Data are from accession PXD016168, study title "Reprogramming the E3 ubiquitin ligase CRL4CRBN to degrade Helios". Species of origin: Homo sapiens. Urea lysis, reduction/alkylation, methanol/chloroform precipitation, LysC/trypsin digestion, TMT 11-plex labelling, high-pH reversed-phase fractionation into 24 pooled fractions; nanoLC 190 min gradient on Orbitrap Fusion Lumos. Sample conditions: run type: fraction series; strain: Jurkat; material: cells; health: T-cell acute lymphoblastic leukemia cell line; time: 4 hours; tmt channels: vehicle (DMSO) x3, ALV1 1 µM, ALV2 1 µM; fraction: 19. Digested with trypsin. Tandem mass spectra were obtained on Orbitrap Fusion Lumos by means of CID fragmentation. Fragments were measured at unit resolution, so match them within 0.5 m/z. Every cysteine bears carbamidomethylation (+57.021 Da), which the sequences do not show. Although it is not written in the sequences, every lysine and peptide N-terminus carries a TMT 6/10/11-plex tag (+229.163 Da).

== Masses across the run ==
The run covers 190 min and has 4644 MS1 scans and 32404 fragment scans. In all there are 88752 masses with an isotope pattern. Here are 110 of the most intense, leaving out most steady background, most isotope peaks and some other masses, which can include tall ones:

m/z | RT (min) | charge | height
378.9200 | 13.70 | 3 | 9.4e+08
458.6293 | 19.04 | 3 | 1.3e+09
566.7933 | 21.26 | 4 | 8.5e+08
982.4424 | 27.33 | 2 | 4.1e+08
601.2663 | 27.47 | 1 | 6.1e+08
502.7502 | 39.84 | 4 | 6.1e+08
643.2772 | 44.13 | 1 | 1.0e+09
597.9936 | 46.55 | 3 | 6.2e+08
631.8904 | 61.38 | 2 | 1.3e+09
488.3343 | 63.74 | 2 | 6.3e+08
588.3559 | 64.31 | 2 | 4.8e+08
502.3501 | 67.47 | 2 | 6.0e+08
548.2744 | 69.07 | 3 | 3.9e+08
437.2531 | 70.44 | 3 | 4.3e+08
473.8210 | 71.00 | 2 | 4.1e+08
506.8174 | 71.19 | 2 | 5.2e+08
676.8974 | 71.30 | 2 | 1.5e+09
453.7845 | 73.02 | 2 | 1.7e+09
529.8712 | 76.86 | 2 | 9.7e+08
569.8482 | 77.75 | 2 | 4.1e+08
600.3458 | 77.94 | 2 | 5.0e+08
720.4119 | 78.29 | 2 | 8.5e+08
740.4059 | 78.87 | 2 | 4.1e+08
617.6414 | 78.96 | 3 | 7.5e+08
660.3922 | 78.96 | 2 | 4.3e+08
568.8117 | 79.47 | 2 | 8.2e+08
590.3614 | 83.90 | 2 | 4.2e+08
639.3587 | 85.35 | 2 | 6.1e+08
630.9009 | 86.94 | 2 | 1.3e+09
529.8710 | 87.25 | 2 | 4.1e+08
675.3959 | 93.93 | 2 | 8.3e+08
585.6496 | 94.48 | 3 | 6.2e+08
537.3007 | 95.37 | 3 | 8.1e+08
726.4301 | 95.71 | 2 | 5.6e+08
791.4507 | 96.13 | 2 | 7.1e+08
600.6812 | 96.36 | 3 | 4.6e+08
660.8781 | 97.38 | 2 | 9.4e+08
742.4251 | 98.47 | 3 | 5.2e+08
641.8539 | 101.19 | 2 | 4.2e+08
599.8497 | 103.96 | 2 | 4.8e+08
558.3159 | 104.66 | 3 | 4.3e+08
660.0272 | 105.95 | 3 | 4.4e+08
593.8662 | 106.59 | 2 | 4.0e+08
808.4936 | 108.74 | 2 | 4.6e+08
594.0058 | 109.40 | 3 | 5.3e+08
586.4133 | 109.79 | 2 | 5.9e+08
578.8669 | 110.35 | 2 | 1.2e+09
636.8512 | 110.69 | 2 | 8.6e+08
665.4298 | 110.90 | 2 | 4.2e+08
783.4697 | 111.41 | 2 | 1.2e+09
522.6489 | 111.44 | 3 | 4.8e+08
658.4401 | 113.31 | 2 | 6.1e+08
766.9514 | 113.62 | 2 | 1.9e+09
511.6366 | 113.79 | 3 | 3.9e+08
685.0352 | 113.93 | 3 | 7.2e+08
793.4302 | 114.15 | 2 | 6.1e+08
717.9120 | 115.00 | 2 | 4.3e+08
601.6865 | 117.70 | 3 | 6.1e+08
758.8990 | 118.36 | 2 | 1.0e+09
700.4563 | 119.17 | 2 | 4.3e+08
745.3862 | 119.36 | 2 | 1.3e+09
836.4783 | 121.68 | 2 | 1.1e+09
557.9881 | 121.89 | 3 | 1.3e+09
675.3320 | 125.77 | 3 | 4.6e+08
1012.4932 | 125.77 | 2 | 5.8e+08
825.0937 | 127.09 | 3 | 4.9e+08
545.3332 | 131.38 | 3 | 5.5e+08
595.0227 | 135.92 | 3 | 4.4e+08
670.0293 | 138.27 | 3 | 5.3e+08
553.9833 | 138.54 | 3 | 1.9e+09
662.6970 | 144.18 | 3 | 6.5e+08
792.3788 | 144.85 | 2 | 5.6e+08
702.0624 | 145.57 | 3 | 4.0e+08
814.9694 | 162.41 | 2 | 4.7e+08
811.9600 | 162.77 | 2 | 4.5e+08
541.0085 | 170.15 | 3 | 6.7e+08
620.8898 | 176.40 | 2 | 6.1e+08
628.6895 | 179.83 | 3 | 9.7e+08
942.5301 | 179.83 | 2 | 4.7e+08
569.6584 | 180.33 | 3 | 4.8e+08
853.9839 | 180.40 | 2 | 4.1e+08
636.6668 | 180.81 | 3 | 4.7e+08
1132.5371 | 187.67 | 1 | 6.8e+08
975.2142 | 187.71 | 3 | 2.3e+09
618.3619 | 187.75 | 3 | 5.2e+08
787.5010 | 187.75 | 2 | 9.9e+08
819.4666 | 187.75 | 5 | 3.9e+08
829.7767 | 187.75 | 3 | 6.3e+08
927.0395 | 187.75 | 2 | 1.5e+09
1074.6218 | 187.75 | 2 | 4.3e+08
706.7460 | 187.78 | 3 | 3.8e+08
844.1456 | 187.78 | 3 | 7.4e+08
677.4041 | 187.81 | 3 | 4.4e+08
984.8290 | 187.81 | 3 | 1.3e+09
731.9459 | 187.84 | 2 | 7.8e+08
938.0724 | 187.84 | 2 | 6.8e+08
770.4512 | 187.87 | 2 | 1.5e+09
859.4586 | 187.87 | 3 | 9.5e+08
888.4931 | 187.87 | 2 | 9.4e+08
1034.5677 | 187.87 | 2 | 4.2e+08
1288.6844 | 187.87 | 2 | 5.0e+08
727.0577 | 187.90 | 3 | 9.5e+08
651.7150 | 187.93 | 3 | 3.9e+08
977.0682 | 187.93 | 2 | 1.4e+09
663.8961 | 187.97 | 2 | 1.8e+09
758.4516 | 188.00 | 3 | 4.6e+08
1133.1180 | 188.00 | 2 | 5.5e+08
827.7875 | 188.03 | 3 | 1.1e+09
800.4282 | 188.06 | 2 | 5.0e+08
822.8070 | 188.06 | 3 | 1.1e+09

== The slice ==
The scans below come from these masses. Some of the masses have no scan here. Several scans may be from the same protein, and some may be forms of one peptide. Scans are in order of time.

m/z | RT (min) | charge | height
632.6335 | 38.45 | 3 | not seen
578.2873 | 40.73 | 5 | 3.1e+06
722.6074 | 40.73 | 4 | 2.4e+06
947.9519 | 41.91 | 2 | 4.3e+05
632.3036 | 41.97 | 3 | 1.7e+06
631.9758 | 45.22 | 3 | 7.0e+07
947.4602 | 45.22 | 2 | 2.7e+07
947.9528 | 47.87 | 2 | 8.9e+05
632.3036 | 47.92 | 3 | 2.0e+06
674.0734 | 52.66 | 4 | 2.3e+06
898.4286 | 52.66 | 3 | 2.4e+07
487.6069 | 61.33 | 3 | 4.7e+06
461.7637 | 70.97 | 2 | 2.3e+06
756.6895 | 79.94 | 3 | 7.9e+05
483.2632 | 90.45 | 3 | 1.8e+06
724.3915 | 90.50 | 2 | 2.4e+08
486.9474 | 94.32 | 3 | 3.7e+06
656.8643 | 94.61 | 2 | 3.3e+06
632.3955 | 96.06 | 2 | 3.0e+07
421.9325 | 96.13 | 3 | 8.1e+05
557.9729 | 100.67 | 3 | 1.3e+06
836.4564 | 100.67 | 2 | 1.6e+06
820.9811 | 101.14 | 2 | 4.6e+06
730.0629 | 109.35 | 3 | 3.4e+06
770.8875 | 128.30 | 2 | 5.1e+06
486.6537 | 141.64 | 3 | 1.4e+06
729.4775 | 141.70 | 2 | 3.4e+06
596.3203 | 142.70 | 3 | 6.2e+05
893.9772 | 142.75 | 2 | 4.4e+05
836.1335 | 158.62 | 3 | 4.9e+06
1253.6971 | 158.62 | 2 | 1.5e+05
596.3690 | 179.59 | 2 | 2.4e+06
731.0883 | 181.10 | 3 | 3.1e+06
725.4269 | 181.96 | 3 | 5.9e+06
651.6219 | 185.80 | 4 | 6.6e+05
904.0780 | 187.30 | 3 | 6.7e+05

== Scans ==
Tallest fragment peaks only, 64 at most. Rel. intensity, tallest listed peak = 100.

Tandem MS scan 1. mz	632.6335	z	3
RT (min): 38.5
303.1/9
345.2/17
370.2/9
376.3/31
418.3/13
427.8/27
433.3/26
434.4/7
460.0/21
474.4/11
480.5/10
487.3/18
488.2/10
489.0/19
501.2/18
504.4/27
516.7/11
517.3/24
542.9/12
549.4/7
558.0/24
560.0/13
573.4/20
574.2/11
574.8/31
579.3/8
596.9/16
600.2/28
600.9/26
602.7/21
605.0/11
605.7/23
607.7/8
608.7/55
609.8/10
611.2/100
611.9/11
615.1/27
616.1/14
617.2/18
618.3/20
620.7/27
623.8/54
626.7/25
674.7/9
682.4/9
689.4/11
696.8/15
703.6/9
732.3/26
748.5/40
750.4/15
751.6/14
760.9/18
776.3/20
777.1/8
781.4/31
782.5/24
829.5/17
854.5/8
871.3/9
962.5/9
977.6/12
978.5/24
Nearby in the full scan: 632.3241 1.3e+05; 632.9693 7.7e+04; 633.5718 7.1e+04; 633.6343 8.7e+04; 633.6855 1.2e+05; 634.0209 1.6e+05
Proposed peptides:
1) DEHQDFM[+15.9949]DEQK, probability 0.99
Source protein: Small ribosomal subunit protein mS33 (MRPS33, Q9Y291)
Matched peaks: b3 = 611.2; y4 = 748.5; b7++ = 574.8; y1 = 376.3; b5++ = 427.8; y2 = 504.4; y10++ = 776.3; b10++ = 760.9; b6++ = 501.2; b1 = 345.2; b9++ = 696.8; b2 = 474.4; b4++ = 370.2; b5 = 854.5; y7++ = 579.3

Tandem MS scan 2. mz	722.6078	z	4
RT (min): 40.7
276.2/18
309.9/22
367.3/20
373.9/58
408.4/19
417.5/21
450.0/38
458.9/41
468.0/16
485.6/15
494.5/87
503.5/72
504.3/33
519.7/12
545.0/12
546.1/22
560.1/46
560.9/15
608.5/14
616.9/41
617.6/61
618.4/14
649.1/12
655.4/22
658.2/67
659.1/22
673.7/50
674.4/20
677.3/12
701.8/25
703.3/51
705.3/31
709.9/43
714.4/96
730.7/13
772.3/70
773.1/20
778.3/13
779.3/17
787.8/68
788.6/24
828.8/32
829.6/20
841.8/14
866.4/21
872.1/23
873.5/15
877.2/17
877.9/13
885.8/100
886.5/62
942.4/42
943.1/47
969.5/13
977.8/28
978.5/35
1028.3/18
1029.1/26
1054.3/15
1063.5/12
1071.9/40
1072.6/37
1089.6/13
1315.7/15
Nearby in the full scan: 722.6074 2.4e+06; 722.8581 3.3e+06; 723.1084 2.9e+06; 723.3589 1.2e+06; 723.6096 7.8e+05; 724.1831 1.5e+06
Proposed peptides:
1) HHNQSTAINLNNPESQSMHLETR, probability 0.99
Source protein: Eukaryotic translation initiation factor 3 subunit A (EIF3A, Q14152)
Matched peaks: y15++ = 885.8; b7++ = 503.5; y13++ = 772.3; b12++ = 787.8; y11++ = 658.2; b4++ = 373.9; b10++ = 673.7; b8++ = 560.1; y16++ = 942.4; b9++ = 616.9; y19++ = 1071.9; y14++ or b20+++ = 828.8; y17++ = 977.8; y5 = 655.4; b3++ = 309.9; b5++ = 417.5; b1 = 367.3; y2 = 276.2; y18++ = 1028.3; b6++ = 468.0; y7 = 873.5; b11++ = 730.7; y9++ = 545.0

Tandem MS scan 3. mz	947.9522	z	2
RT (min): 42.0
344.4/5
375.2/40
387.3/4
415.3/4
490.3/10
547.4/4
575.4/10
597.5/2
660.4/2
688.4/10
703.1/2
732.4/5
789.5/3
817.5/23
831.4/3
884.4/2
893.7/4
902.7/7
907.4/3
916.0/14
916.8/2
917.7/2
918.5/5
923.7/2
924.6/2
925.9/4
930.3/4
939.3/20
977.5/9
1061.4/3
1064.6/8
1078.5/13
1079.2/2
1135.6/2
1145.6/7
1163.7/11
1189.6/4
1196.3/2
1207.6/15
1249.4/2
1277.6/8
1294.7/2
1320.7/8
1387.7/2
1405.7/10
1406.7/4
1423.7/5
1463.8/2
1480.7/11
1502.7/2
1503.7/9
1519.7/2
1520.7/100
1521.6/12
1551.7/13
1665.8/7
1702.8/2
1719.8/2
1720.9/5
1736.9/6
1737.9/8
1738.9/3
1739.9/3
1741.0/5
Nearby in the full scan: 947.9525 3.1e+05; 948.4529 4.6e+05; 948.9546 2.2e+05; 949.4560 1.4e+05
Proposed peptides:
1) NACIECSVNQN[+0.9840]SIR, probability 0.98
Source protein: Ataxin-10 (ATXN10, Q9UBB4)
Matched peaks: b11 = 1520.7; y3 = 375.2; b5 = 817.5; prec-H2O++ = 939.3; y10 = 1207.6; y9 = 1078.5; y13 = 1551.7; b11 iso1 = 1521.6; b8 = 1163.7; y12 = 1480.7; b3 = 575.4; b4 = 688.4; b10 = 1405.7; y4 = 490.3; b6 = 977.5; b11-NH3 = 1503.7; b9 = 1277.6; b7 = 1064.6; y11 = 1320.7; b8-H2O = 1145.6; b1 = 344.4; b13 = 1720.9; y8 = 918.5; y6 = 732.4; a2 = 387.3; a3 = 547.4; b2 = 415.3; b10 iso1 = 1406.7; y10-H2O = 1189.6; a5 = 789.5; y7 = 831.4; y9-NH3 = 1061.4; a4 = 660.4; b13-H2O = 1702.8; b11-H2O = 1502.7; b10-H2O = 1387.7

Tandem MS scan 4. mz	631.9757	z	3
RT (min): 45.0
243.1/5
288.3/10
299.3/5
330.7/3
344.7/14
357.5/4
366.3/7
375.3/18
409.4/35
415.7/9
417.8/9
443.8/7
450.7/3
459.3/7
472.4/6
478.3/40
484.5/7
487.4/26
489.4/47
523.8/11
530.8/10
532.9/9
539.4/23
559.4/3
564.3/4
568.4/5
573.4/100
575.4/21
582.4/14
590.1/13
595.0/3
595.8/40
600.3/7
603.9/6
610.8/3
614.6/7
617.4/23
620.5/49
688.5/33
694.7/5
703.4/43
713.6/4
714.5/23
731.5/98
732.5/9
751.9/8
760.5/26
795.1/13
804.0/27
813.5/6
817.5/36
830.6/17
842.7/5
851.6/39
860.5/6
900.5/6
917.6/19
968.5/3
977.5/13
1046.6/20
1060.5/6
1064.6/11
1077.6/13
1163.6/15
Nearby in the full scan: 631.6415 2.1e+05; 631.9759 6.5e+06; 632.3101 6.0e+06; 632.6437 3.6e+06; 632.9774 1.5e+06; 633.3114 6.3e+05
Relative to scan 3, this peptide measures about 0.98 Da lighter. The peaks in common include that scan's b3, b4, b5, b6, b7, b8 and y3.
Proposed peptides:
1) NACIECSVNQNSIR, probability 0.99
Source protein: Ataxin-10 (ATXN10, Q9UBB4)
Matched peaks: b8-H2O++ = 573.4; y6 = 731.5; y4 = 489.4; b10++ = 703.4; b13-H2O++ = 851.6; b5 = 817.5; b5++ = 409.4; b4 = 688.5; b12++ = 804.0; b11++ = 760.5; y9++ = 539.4; y6-NH3 = 714.5; y5 = 617.4; b3 = 575.4; b7-H2O = 1046.6; y8 = 917.6; y3 = 375.3; y7 = 830.6; b8 = 1163.6; b8++ = 582.4; y9 = 1077.6; b6 = 977.5; b12-H2O++ = 795.1; b7 = 1064.6; b7-H2O++ = 523.8; y2 = 288.3; y7++ = 415.7; b7++ = 532.9; y6 iso1 = 732.5; y6++ = 366.3; y8++ = 459.3; y8-NH3 = 900.5; y7-NH3 = 813.5; y4-NH3 = 472.4; y10++ = 603.9; y9-NH3 = 1060.5; b13++ = 860.5; y10-H2O++ = 595.0

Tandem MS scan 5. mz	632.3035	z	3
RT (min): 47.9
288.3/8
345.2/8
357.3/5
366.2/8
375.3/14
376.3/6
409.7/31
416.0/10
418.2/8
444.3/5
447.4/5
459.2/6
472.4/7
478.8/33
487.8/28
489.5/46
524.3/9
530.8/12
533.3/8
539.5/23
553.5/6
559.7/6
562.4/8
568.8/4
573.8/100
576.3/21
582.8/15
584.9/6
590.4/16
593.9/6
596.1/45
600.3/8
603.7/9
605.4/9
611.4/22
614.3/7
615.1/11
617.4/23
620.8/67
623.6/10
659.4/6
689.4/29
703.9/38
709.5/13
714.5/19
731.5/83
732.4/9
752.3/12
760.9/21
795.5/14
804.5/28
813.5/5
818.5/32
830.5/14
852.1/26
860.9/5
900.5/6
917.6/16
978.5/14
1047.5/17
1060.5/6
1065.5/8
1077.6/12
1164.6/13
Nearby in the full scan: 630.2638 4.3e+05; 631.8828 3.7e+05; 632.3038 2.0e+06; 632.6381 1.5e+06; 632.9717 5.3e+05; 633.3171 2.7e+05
Relative to scan 4, this peptide measures about 0.98 Da heavier. The peaks in common include scan 4's y6, y6++, y7, y7++, y8, y8++, y9 and y9++.
Proposed peptides:
1) N[+0.9840]ACIECSVNQNSIR, probability 0.98
Source protein: Ataxin-10 (ATXN10, Q9UBB4)
Matched peaks: b8-H2O++ = 573.8; y6 = 731.5; y4 = 489.5; b10++ = 703.9; b5 = 818.5; b4 = 689.4; b12++ = 804.5; b13-H2O++ = 852.1; y5 = 617.4; y9++ = 539.5; b3 = 576.3; b11++ = 760.9; y6-NH3 = 714.5; b7-H2O = 1047.5; y8 = 917.6; b8++ = 582.8; b6 = 978.5; y3 = 375.3; y7 = 830.5; b12-H2O++ = 795.5; b8 = 1164.6; y9 = 1077.6; y7++ = 416.0; b7-H2O++ = 524.3; y6 iso1 = 732.4; y5-NH3 = 600.3; y2 = 288.3; b1 = 345.2; y6++ = 366.2; b7++ = 533.3; b7 = 1065.5; y4-NH3 = 472.4; y9-NH3 = 1060.5; y8-NH3 = 900.5; y8++ = 459.2; y7-NH3 = 813.5

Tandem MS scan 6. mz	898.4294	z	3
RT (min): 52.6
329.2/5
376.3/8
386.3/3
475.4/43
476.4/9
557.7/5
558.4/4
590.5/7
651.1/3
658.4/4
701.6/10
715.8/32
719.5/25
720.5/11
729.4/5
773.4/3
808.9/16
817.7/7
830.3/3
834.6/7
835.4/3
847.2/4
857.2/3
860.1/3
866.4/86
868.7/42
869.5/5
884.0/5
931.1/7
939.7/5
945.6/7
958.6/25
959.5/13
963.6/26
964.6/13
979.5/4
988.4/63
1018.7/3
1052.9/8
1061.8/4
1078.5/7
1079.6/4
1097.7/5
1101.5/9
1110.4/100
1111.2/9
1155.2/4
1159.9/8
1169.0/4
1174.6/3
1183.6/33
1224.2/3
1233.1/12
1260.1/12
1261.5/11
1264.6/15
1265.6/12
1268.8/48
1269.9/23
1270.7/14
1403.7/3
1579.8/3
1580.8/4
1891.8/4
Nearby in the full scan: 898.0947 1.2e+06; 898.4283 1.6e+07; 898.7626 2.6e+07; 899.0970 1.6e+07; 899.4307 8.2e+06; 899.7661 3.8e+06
Proposed peptides:
1) VGGGGTAGGDRWEGEDEDEDVK, probability 0.99
Source protein: Eukaryotic translation initiation factor 3 subunit J (EIF3J, O75822)
Matched peaks: b20++ = 1110.4; b16++ = 866.4; b18++ = 988.4; y2 = 475.4; y12++ = 868.7; b13++ = 715.8; y6 = 963.6; b10 = 958.6; y4 = 719.5; b15++ = 808.9; y9 = 1264.6; b10 iso1 = 959.5; y6 iso1 = 964.6; y9 iso1 = 1265.6; y4 iso1 = 720.5; y2 iso1 = 476.4; y1 = 376.3; b21++ = 1159.9; b19++ = 1052.9; y7 = 1078.5; y5 = 834.6; y3 = 590.5; b7 = 729.4; b1 = 329.2; b6 = 658.4; y7 iso1 = 1079.6; y5 iso1 = 835.4; y11 = 1579.8; y16++ = 1018.7; b12++ = 651.1; b2 = 386.3

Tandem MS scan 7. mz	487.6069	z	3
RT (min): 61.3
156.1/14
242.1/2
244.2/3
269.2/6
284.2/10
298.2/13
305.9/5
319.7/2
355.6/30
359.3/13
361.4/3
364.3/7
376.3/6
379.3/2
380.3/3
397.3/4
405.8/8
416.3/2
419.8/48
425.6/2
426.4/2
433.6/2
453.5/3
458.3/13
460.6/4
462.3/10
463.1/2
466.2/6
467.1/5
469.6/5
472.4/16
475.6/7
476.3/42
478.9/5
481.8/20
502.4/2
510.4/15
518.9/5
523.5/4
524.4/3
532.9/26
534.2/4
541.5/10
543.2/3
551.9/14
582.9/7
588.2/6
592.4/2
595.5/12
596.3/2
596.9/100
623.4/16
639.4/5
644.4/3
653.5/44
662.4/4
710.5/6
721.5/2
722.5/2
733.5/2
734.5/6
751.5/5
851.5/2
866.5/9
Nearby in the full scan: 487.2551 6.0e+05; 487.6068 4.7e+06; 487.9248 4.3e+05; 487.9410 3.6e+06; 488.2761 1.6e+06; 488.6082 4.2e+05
Proposed peptides:
1) EVHDQLLQLH, probability 0.99
Source protein: Golgi-associated PDZ and coiled-coil motif-containing protein (GOPC, Q9HD26)
Matched peaks: b8++ = 596.9; b5++ = 419.8; b9++ = 653.5; b6++ = 476.3; b4++ = 355.6; b7++ = 532.9; prec-H2O+++ = 481.8; y5 = 623.4; y4 = 510.4; y1 = 156.1; y9++ = 551.9; b1 = 359.3; b2 = 458.3; b3++ = 298.2; b3 = 595.5; y7 = 866.5; y6-NH3 = 734.5; b4 = 710.5; y2 = 269.2; y6++ = 376.3; y6 = 751.5; y3 = 397.3; y3-NH3 = 380.3; b3 iso1 = 596.3

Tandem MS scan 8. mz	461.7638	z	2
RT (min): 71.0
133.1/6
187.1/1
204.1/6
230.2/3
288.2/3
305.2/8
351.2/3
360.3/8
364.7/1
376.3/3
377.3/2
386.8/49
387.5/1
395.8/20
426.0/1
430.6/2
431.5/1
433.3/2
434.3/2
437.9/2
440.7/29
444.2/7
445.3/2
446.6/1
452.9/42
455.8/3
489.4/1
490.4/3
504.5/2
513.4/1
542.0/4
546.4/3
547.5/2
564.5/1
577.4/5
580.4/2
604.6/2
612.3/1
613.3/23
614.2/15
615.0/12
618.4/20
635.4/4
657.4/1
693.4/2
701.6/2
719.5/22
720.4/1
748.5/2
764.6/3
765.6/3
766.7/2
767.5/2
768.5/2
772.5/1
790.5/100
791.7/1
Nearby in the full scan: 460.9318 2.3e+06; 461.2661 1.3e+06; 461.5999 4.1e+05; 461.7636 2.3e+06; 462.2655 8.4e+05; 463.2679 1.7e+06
Proposed peptides:
1) FIGATAN, probability 0.99
Source protein: Ribonuclease H2 subunit C (RNASEH2C, Q8TDP1)
Matched peaks: b6 = 790.5; prec-H2O++ = 452.9; b5 = 719.5; b4 = 618.4; y3 = 305.2; y2 = 204.1; y1 = 133.1; b2 = 490.4; y6 = 546.4; y3-NH3 = 288.2; y4 = 376.3; b1 = 377.3; b5 iso1 = 720.4; b6 iso1 = 791.7

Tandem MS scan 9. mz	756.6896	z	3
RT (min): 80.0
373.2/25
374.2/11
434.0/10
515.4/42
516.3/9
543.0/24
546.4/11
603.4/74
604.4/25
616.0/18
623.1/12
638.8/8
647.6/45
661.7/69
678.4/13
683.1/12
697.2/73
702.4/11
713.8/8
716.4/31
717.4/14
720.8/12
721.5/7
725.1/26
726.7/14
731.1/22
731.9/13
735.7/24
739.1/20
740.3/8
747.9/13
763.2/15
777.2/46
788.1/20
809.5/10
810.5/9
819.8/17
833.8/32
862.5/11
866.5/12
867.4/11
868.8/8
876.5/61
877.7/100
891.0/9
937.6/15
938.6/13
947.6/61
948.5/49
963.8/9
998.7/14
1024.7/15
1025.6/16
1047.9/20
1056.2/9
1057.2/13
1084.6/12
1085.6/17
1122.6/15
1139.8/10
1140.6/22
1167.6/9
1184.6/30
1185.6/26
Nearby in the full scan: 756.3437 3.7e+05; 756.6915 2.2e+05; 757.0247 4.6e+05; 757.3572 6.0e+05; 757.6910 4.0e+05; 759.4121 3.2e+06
Proposed peptides:
1) LGDYMGASCHACIGGTNVR, probability 0.99
Source protein: Eukaryotic initiation factor 4A-I (EIF4A1, P60842)
Matched peaks: y16++ = 877.7; y6 = 603.4; b11++ = 697.2; b10++ = 661.7; y9 = 947.6; y8 = 876.5; b12++ = 777.2; b3 = 515.4; b13++ = 833.8; y7 = 716.4; b9 = 1184.6; b9 iso1 = 1185.6; y6 iso1 = 604.4; y10++ = 543.0; b8 = 1024.7; b7 = 937.6; y7 iso1 = 717.4; b4 = 678.4; y11++ = 623.1; b6 = 866.5; y10 = 1084.6; y5 = 546.4; b5 = 809.5; b3 iso1 = 516.3; y18++ = 963.8; y14-H2O++ = 721.5

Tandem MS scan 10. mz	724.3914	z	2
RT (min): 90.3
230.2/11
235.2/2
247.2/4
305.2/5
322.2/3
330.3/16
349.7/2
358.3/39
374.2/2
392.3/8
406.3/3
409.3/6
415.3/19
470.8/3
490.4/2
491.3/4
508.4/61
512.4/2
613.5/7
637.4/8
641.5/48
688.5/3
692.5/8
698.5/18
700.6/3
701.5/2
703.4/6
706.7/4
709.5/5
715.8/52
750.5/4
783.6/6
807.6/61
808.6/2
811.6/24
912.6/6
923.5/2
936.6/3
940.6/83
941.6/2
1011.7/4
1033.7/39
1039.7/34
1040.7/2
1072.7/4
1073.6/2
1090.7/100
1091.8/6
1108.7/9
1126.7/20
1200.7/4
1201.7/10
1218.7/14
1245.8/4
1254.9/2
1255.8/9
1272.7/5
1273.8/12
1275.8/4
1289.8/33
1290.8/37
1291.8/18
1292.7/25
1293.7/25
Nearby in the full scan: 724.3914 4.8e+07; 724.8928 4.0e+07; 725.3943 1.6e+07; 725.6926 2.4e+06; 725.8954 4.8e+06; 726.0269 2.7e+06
Proposed peptides:
1) QGPEGLEVSFR, probability 0.99
Source protein: Ribonuclease H2 subunit C (RNASEH2C, Q8TDP1)
Matched peaks: y10 = 1090.7; b7 = 940.6; y7 = 807.6; y4 = 508.4; prec-H2O++ = 715.8; b4 = 641.5; y9 = 1033.7; b1 = 358.3; b8 = 1039.7; b6 = 811.6; b9 = 1126.7; b2 = 415.3; b5 = 698.5; a1 = 330.3; b10 = 1273.8; b9-H2O = 1108.7; b10-H2O = 1255.8; y3-NH3 = 392.3; y5 = 637.4; a4 = 613.5; y3 = 409.3; a7 = 912.6; a6 = 783.6; y10 iso1 = 1091.8; y2-NH3 = 305.2; a10 = 1245.8; y4-NH3 = 491.3; y6 = 750.5; y10-H2O = 1072.7; a8 = 1011.7; y8 = 936.6; y2 = 322.2; y4-H2O = 490.4; y7 iso1 = 808.6; b7-NH3 = 923.5; b8 iso1 = 1040.7; b7 iso1 = 941.6; b3 = 512.4

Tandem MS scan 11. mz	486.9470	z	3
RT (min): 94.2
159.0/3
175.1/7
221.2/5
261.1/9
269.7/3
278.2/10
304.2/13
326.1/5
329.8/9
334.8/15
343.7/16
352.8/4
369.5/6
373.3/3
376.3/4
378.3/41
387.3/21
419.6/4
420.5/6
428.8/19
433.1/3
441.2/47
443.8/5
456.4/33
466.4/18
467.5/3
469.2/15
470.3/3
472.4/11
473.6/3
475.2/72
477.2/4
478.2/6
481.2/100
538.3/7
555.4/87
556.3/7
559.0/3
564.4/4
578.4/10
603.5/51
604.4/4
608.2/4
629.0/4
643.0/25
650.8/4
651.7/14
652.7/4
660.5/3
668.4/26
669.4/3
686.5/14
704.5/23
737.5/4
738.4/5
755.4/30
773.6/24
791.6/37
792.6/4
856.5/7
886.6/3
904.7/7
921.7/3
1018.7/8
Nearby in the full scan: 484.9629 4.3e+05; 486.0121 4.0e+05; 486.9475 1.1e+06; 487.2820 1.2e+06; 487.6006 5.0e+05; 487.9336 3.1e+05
Proposed peptides:
1) ILFTSLNHER, probability 0.99
Source protein: Ataxin-10 (ATXN10, Q9UBB4)
Matched peaks: prec-H2O+++ = 481.2; y4 = 555.4; b3 = 603.5; y3 = 441.2; y6++ = 378.3; b5 = 791.6; b2 = 456.4; y6 = 755.4; y5 = 668.4; b9++ = 643.0; b5-H2O = 773.6; b4 = 704.5; b5-H2O++ = 387.3; y7++ = 428.8; y5++ = 334.8; b4-H2O = 686.5; y2 = 304.2; y4++ = 278.2; b8++ = 578.4; b7 = 1018.7; y7 = 856.5; y1 = 175.1; y4-NH3 = 538.3; y4 iso1 = 556.3; b6 = 904.7; y6-NH3 = 738.4; y3++ = 221.2; b6-H2O++ = 443.8; y6-H2O = 737.5; b5 iso1 = 792.6; b3 iso1 = 604.4; y9++ = 559.0; b6-H2O = 886.6; y5 iso1 = 669.4

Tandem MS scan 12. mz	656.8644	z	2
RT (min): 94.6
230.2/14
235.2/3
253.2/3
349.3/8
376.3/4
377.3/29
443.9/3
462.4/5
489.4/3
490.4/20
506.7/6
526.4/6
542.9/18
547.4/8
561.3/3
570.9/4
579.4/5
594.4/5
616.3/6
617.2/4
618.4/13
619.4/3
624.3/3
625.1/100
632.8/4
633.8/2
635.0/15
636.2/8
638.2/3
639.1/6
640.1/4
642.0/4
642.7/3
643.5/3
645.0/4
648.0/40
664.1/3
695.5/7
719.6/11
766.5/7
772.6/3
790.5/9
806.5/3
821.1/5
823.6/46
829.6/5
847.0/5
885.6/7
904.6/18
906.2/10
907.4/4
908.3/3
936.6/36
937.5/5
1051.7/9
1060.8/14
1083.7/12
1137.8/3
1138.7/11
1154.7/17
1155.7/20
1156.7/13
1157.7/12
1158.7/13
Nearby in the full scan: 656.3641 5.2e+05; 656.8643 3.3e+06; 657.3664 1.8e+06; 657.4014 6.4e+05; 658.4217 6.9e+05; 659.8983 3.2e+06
Against scan 8, the neutral mass is about 390.20 Da heavier. Recurring here: scan 8's b1, b2, b4, b5 and b6. Shifted by that mass: scan 8's y2 to 594.4 (y5 here), y3 to 695.5 (y6 here), y4 to 766.5 (y7 here), y6 to 936.6 (y9 here).
Proposed peptides:
1) FIGATANFSR, probability 0.99
Source protein: Ribonuclease H2 subunit C (RNASEH2C, Q8TDP1)
Matched peaks: y8 = 823.6; prec-H2O++ = 648.0; y9 = 936.6; b1 = 377.3; b2 = 490.4; b7 = 904.6; b4 = 618.4; b9 = 1138.7; b5 = 719.6; b6 = 790.5; b8 = 1051.7; b3 = 547.4; a1 = 349.3; y7 = 766.5; y6 = 695.5; a2 = 462.4; y9 iso1 = 937.5; y5 = 594.4; b4 iso1 = 619.4; y8-NH3 = 806.5; b6-H2O = 772.6

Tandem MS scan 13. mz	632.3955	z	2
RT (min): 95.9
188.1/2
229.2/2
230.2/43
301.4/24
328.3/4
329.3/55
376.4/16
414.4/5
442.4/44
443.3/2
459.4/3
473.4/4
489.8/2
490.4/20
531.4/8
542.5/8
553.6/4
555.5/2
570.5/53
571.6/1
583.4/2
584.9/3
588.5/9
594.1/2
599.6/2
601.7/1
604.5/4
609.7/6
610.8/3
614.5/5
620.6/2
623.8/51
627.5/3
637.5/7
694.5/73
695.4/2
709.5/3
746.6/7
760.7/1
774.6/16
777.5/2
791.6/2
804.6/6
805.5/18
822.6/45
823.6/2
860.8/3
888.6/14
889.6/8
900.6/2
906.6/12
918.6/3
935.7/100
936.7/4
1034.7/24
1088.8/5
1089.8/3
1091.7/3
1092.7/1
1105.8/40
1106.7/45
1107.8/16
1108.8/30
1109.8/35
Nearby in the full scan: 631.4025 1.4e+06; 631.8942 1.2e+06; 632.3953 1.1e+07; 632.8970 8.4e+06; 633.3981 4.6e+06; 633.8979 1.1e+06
Proposed peptides:
1) VLQGFNK, probability 0.99
Source protein: Golgi-associated PDZ and coiled-coil motif-containing protein (GOPC, Q9HD26)
Matched peaks: y6 = 935.7; y4 = 694.5; b1 = 329.3; b3 = 570.5; prec-H2O++ = 623.8; y5 = 822.6; b2 = 442.4; a1 = 301.4; y2 = 490.4; y5-NH3 = 805.5; y1 = 376.4; b5 = 774.6; b6 = 888.6; a3 = 542.5; b6 iso1 = 889.6; y3 = 637.5; a5 = 746.6; y5-H2O = 804.6; a2 = 414.4; y2-NH3 = 473.4; y6 iso1 = 936.7; y6-NH3 = 918.6; b4 = 627.5; a4 = 599.6; y4 iso1 = 695.4; y5 iso1 = 823.6; b2 iso1 = 443.3; b3 iso1 = 571.6

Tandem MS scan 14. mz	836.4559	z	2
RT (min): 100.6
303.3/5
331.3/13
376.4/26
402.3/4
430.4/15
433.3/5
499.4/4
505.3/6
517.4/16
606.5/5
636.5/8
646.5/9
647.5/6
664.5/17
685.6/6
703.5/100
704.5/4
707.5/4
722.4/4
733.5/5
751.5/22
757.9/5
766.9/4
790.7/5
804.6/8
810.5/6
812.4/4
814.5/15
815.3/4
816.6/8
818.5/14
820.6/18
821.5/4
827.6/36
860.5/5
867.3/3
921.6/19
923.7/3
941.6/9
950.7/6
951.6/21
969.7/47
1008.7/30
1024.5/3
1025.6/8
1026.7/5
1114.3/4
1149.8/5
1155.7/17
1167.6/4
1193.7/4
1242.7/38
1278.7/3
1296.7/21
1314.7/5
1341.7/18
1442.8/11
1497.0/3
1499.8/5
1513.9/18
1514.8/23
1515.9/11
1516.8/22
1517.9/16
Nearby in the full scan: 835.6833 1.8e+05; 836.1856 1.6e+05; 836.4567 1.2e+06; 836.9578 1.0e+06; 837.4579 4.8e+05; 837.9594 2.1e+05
Proposed peptides:
1) TVSFSSMPTEK, probability 0.99
Source protein: Inactive phospholipase C-like protein 2 (PLCL2, Q9UPR0)
Matched peaks: y4 = 703.5; b7 = 969.7; y9 = 1242.7; prec-H2O++ = 827.6; y7 = 1008.7; y1 = 376.4; b5 = 751.5; b10 = 1296.7; b7-H2O = 951.6; y6 = 921.6; y10 = 1341.7; b6-H2O = 820.6; b4 = 664.5; y8 = 1155.7; b3 = 517.4; b2 = 430.4; b1 = 331.3; b4-H2O = 646.5; y5-H2O = 816.6; a4 = 636.5; a6 = 810.5; y4-H2O = 685.6; y2 = 505.3; b9-H2O = 1149.8; y3 = 606.5; b5-H2O = 733.5; a1 = 303.3; y4 iso1 = 704.5; b9 = 1167.6; a2 = 402.3; b3-H2O = 499.4; b10-H2O = 1278.7

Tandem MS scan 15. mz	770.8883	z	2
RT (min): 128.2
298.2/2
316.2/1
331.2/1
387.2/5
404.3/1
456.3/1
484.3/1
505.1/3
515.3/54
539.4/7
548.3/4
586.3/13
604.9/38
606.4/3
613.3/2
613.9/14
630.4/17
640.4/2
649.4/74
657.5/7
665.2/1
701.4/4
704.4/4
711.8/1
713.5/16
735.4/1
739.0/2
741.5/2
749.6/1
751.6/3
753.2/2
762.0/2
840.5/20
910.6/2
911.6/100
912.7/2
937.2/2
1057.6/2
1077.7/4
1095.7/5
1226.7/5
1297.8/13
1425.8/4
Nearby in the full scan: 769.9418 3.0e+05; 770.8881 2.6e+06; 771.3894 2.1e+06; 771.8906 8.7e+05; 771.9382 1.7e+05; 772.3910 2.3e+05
Proposed peptides:
1) FQTYAAPSMAQP, probability 0.99
Source protein: Condensin-2 complex subunit H2 (NCAPH2, Q6IBW4)
Matched peaks: b6 = 911.6; y5-H2O = 515.3; b5 = 840.5; y6 = 630.4; b10 = 1297.8; b9 = 1226.7; b8 = 1095.7; b8-H2O = 1077.7; y7 = 701.4; b11 = 1425.8; b3 = 606.4; b4-H2O = 751.6; y3-NH3 = 298.2; y6-NH3 = 613.3; b6 iso1 = 912.7

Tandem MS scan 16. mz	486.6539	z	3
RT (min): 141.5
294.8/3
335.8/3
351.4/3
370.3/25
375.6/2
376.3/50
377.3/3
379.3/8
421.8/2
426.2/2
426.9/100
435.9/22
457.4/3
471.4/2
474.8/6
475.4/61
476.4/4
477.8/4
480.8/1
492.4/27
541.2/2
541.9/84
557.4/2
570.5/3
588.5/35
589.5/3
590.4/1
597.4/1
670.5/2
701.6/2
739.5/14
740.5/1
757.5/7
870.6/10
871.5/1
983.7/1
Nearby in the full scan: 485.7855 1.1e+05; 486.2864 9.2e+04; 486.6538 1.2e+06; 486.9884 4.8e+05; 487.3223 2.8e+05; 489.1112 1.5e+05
Proposed peptides:
1) GAAQLSILVK, probability 0.99
Source protein: Gamma-tubulin complex component 4 (TUBGCP4, Q9UGJ1)
Matched peaks: b7-H2O++ = 426.9; b9++ = 541.9; y2 = 475.4; y1 = 376.3; y3 = 588.5; b8++ = 492.4; b6-H2O++ = 370.3; b7++ = 435.9; b6-H2O = 739.5; b7 = 870.6; b6++ = 379.3; b6 = 757.5; y2 iso1 = 476.4; b5++ = 335.8; y3++ = 294.8; y3 iso1 = 589.5; y3-H2O = 570.5; y2-H2O = 457.4; y4++ = 351.4; y1 iso1 = 377.3; b5 = 670.5; b4 = 557.4; b8 = 983.7; b7 iso1 = 871.5

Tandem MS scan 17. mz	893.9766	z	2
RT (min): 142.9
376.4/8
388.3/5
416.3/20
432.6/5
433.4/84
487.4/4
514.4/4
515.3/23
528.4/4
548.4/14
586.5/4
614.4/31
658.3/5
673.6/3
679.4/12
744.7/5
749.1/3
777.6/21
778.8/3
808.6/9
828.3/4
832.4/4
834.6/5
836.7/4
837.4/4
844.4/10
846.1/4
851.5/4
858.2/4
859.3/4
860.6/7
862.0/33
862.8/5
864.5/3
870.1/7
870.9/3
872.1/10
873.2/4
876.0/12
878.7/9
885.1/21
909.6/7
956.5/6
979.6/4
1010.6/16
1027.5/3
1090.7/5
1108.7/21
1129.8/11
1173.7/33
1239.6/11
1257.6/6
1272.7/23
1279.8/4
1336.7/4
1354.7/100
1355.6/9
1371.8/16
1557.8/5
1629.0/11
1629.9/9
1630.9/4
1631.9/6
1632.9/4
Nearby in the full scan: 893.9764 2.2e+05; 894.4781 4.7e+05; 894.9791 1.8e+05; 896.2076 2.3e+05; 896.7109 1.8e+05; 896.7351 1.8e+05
Proposed peptides:
1) WVVYTTEMN[+0.9840]GK, probability 0.99
Source protein: NADH dehydrogenase [ubiquinone] 1 alpha subcomplex subunit 12 (NDUFA12, Q9UI09)
Matched peaks: b9 = 1354.7; y2 = 433.4; y8 = 1173.7; b3 = 614.4; b2 = 515.3; y9 = 1272.7; prec-H2O++ = 885.1; b7 = 1108.7; b4 = 777.6; b1 = 416.3; y7 = 1010.6; y10 = 1371.8; y3 = 548.4; y4 = 679.4; b8 = 1239.6; b5 = 878.7; b9 iso1 = 1355.6; y5 = 808.6; y1 = 376.4; y6 = 909.6; b5-H2O = 860.6; a1 = 388.3; b7-H2O = 1090.7; a2 = 487.4; b9-H2O = 1336.7; a3 = 586.5; b6 = 979.6

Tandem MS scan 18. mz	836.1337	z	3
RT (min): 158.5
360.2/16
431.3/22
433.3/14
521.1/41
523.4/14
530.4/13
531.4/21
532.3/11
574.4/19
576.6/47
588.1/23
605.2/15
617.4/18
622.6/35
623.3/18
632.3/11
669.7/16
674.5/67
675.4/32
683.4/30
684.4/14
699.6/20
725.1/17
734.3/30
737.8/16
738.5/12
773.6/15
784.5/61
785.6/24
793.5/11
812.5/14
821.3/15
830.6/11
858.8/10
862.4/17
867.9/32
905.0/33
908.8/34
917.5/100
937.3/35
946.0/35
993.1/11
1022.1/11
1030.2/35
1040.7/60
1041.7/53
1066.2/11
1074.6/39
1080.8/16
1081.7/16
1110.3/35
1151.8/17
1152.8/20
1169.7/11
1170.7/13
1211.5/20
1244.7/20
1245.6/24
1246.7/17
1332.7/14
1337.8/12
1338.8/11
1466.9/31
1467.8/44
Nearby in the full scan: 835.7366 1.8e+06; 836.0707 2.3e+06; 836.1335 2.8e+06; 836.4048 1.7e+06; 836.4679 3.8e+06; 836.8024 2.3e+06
Proposed peptides:
1) VLLQTPAQAGEEPLGVGSVAAGGR, probability 0.99
Source protein: Histidine--tRNA ligase, cytoplasmic (HARS1, P12081)
Matched peaks: b16++ = 917.5; y8 = 674.5; b5 = 784.5; y12 = 1040.7; b9++ or y13-H2O++ = 576.6; y12++ = 521.1; b17++ = 946.0; y8 iso1 = 675.4; b15++ = 867.9; b12 = 1466.9; b12++ = 734.3; b4 = 683.4; b5 iso1 = 785.6; y5 = 431.3; y7 = 617.4; y19++ = 862.4; b9 = 1151.8; b12-H2O++ = 725.1; b8 = 1080.8; y4 = 360.2; y9 = 773.6; b4 iso1 = 684.4; y10-H2O = 812.5; y6 = 530.4; b11 = 1337.8; y13 = 1169.7; b11 iso1 = 1338.8; y10 = 830.6; b15-H2O++ = 858.8

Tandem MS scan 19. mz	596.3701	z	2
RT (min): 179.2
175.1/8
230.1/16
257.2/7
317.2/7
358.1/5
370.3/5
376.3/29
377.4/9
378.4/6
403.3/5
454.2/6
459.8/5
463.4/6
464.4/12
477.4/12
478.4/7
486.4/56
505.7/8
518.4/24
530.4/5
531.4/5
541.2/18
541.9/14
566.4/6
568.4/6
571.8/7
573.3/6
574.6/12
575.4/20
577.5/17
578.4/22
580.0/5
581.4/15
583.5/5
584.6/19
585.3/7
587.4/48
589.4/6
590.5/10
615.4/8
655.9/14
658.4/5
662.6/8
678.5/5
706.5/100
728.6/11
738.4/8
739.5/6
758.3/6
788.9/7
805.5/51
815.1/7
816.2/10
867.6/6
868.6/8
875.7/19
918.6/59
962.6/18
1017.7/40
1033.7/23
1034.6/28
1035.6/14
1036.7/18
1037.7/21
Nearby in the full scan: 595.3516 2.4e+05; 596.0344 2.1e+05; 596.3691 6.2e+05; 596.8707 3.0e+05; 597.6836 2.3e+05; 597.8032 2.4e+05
Proposed peptides:
1) SFLEVLVR, probability 0.99
Source protein: Eukaryotic translation initiation factor 3 subunit J (EIF3J, O75822)
Matched peaks: b4 = 706.5; b6 = 918.6; y4 = 486.4; b5 = 805.5; prec-H2O++ = 587.4; b7 = 1017.7; y7 = 875.7; b3 = 577.5; b2 = 464.4; y6 = 728.6; y5 = 615.4; y1 = 175.1; b1 = 317.2; y2-NH3 = 257.2; y3-NH3 = 370.3; a4 = 678.5

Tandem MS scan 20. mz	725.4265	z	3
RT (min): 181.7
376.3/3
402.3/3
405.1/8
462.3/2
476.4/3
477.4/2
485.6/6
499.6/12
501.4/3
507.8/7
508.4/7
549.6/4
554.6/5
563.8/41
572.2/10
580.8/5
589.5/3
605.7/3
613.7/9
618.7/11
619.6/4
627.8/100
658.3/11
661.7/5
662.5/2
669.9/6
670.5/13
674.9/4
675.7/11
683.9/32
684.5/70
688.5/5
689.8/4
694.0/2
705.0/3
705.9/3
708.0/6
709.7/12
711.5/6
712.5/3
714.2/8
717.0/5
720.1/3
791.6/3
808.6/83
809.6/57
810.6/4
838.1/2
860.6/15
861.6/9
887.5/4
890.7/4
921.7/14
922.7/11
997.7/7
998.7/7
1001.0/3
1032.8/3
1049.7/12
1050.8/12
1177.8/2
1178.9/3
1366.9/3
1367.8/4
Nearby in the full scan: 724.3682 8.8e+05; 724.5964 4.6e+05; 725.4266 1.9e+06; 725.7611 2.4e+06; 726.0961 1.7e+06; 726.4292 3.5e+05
Proposed peptides:
1) FVLVGDHQQLPPLVLNR, probability 0.99
Source protein: DNA replication ATP-dependent helicase/nuclease DNA2 (DNA2, P51530)
Matched peaks: b9++ = 627.8; y7 = 808.6; b8++ = 563.8; b10++ = 683.9; b6 = 860.6; y8 = 921.7; b4-H2O = 670.5; y9 = 1049.7; b7++ = 499.6; y11++ = 658.3; b9-H2O++ or b9-NH3++ = 618.7; b6 iso1 = 861.6; y7++ = 405.1; b7 = 997.7; y6 = 711.5; b4 = 688.5; y6 iso1 = 712.5; y3 = 402.3; y4 = 501.4; b10 = 1366.9; y7-NH3 = 791.6; b2 = 476.4; y10 = 1177.8

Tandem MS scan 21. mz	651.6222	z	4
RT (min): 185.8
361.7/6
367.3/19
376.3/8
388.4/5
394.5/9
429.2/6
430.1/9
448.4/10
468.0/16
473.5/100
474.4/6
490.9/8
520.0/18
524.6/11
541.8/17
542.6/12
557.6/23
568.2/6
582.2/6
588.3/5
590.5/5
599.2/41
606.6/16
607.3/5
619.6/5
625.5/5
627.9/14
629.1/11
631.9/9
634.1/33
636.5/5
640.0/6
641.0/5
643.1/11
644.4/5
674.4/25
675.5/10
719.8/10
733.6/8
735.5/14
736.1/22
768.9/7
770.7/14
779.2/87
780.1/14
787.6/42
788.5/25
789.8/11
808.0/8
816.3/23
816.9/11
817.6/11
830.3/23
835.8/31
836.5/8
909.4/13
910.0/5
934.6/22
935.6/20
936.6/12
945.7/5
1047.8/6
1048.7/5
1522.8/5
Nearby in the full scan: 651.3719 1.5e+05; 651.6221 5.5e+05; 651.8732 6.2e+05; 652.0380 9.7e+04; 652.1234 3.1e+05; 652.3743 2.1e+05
Proposed peptides:
1) AFPELFLSCLNHPDKK, probability 0.99
Source protein: Ataxin-10 (ATXN10, Q9UBB4)
Matched peaks: y4++ = 473.5; y9++ = 779.2; b5 = 787.6; y6++ = 599.2; y10++ = 835.8; b4 = 674.4; b5 iso1 = 788.5; y10+++ = 557.6; b12++ = 830.3; b6 = 934.6; y2++ = 367.3; y9+++ = 520.0; y5++ = 541.8; b6++ = 468.0; y11+++ = 606.6; y8++ = 735.5; y11++ = 909.4; b4 iso1 = 675.5; y14+++ = 719.8; b2 = 448.4; b5++ = 394.5; y8+++ = 490.9; y2 = 733.6; y1 = 376.3; b7 = 1047.8; b8++ = 568.2; y4 = 945.7; y12+++ = 644.4

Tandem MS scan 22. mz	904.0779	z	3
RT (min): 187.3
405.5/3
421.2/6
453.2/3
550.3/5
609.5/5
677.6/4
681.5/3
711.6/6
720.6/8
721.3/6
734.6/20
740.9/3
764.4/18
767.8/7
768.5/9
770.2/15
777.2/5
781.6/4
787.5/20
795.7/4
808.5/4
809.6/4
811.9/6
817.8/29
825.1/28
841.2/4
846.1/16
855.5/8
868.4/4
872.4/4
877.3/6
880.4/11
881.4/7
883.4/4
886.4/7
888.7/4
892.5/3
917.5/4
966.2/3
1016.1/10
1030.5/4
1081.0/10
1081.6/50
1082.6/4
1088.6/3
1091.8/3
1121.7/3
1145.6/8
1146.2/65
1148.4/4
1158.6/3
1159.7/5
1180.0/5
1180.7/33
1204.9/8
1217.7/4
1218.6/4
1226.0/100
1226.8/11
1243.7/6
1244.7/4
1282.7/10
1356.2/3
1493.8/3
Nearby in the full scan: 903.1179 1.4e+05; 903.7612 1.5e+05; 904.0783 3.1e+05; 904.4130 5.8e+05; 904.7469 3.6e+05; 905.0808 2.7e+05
Proposed peptides:
1) CQYQAPDMDTLQIHVMECIE, probability 0.99
Source protein: NF-kappa-B essential modulator (IKBKG, Q9Y6K9)
Matched peaks: b18++ = 1226.0; b5 = 880.4; b16++ = 1081.0; b10++ = 720.6; b17++ = 1145.6; b5 iso1 = 881.4; y3 = 421.2; y4 = 550.3; y8 = 1030.5; y7 = 917.5; b14++ = 966.2; y9 = 1158.6

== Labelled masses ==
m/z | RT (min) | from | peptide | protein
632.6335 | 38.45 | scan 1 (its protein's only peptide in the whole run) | DEHQDFM[+15.9949]DEQK | MRPS33 (rests on one peptide)
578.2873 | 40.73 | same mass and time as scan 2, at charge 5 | HHNQSTAINLNNPESQSMHLETR | EIF3A
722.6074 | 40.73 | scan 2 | HHNQSTAINLNNPESQSMHLETR | EIF3A
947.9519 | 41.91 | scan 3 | NACIECSVNQN[+0.9840]SIR | ATXN10
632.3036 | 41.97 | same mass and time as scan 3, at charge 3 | NACIECSVNQN[+0.9840]SIR | ATXN10
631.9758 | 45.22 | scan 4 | NACIECSVNQNSIR | ATXN10
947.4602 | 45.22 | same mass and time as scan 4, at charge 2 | NACIECSVNQNSIR | ATXN10
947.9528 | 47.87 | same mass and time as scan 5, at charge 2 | N[+0.9840]ACIECSVNQNSIR | ATXN10
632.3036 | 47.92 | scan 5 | N[+0.9840]ACIECSVNQNSIR | ATXN10
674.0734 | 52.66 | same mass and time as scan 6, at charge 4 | VGGGGTAGGDRWEGEDEDEDVK | EIF3J
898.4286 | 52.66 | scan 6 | VGGGGTAGGDRWEGEDEDEDVK | EIF3J
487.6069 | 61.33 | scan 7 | EVHDQLLQLH | GOPC
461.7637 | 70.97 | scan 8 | FIGATAN | RNASEH2C
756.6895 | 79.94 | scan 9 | LGDYMGASCHACIGGTNVR | EIF4A1
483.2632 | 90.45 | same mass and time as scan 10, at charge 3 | QGPEGLEVSFR | RNASEH2C
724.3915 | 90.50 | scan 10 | QGPEGLEVSFR | RNASEH2C
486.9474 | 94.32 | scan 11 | ILFTSLNHER | ATXN10
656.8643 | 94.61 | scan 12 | FIGATANFSR | RNASEH2C
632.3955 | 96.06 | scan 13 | VLQGFNK | GOPC
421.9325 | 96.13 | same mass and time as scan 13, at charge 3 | VLQGFNK | GOPC
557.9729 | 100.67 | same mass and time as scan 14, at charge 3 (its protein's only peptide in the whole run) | TVSFSSMPTEK | PLCL2 (rests on one peptide)
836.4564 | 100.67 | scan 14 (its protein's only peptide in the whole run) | TVSFSSMPTEK | PLCL2 (rests on one peptide)
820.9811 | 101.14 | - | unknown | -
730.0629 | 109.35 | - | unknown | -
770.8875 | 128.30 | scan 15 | FQTYAAPSMAQP | NCAPH2
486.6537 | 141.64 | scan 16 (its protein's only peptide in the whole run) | GAAQLSILVK | TUBGCP4 (rests on one peptide)
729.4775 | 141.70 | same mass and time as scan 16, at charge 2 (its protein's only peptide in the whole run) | GAAQLSILVK | TUBGCP4 (rests on one peptide)
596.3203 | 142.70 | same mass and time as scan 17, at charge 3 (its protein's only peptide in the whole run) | WVVYTTEMN[+0.9840]GK | NDUFA12 (rests on one peptide)
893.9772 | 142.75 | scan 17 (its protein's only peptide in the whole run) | WVVYTTEMN[+0.9840]GK | NDUFA12 (rests on one peptide)
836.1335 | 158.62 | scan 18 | VLLQTPAQAGEEPLGVGSVAAGGR | HARS1
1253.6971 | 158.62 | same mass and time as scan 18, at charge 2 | VLLQTPAQAGEEPLGVGSVAAGGR | HARS1
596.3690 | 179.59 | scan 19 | SFLEVLVR | EIF3J
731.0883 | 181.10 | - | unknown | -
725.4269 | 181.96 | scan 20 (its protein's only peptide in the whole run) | FVLVGDHQQLPPLVLNR | DNA2 (rests on one peptide)
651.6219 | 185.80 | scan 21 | AFPELFLSCLNHPDKK | ATXN10
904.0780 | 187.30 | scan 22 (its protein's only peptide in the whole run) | CQYQAPDMDTLQIHVMECIE | IKBKG (rests on one peptide)

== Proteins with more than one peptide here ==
- Scans 3, 4, 5, 11 and 21: 3 peptides of Ataxin-10 (ATXN10, Q9UBB4). These scans cover residues 90-103, 157-172 and 180-189 of its 475 residues.
- Scans 6 and 19: 2 peptides of Eukaryotic translation initiation factor 3 subunit J (EIF3J, O75822). These scans cover residues 28-49 and 178-185 of its 258 residues.
- Scans 7 and 13: 2 peptides of Golgi-associated PDZ and coiled-coil motif-containing protein (GOPC, Q9HD26). These scans cover residues 118-127 and 417-423 of its 462 residues.
- Scans 8, 10 and 12: 3 peptides of Ribonuclease H2 subunit C (RNASEH2C, Q8TDP1). These scans cover residues 54-64 and 119-128 of its 164 residues.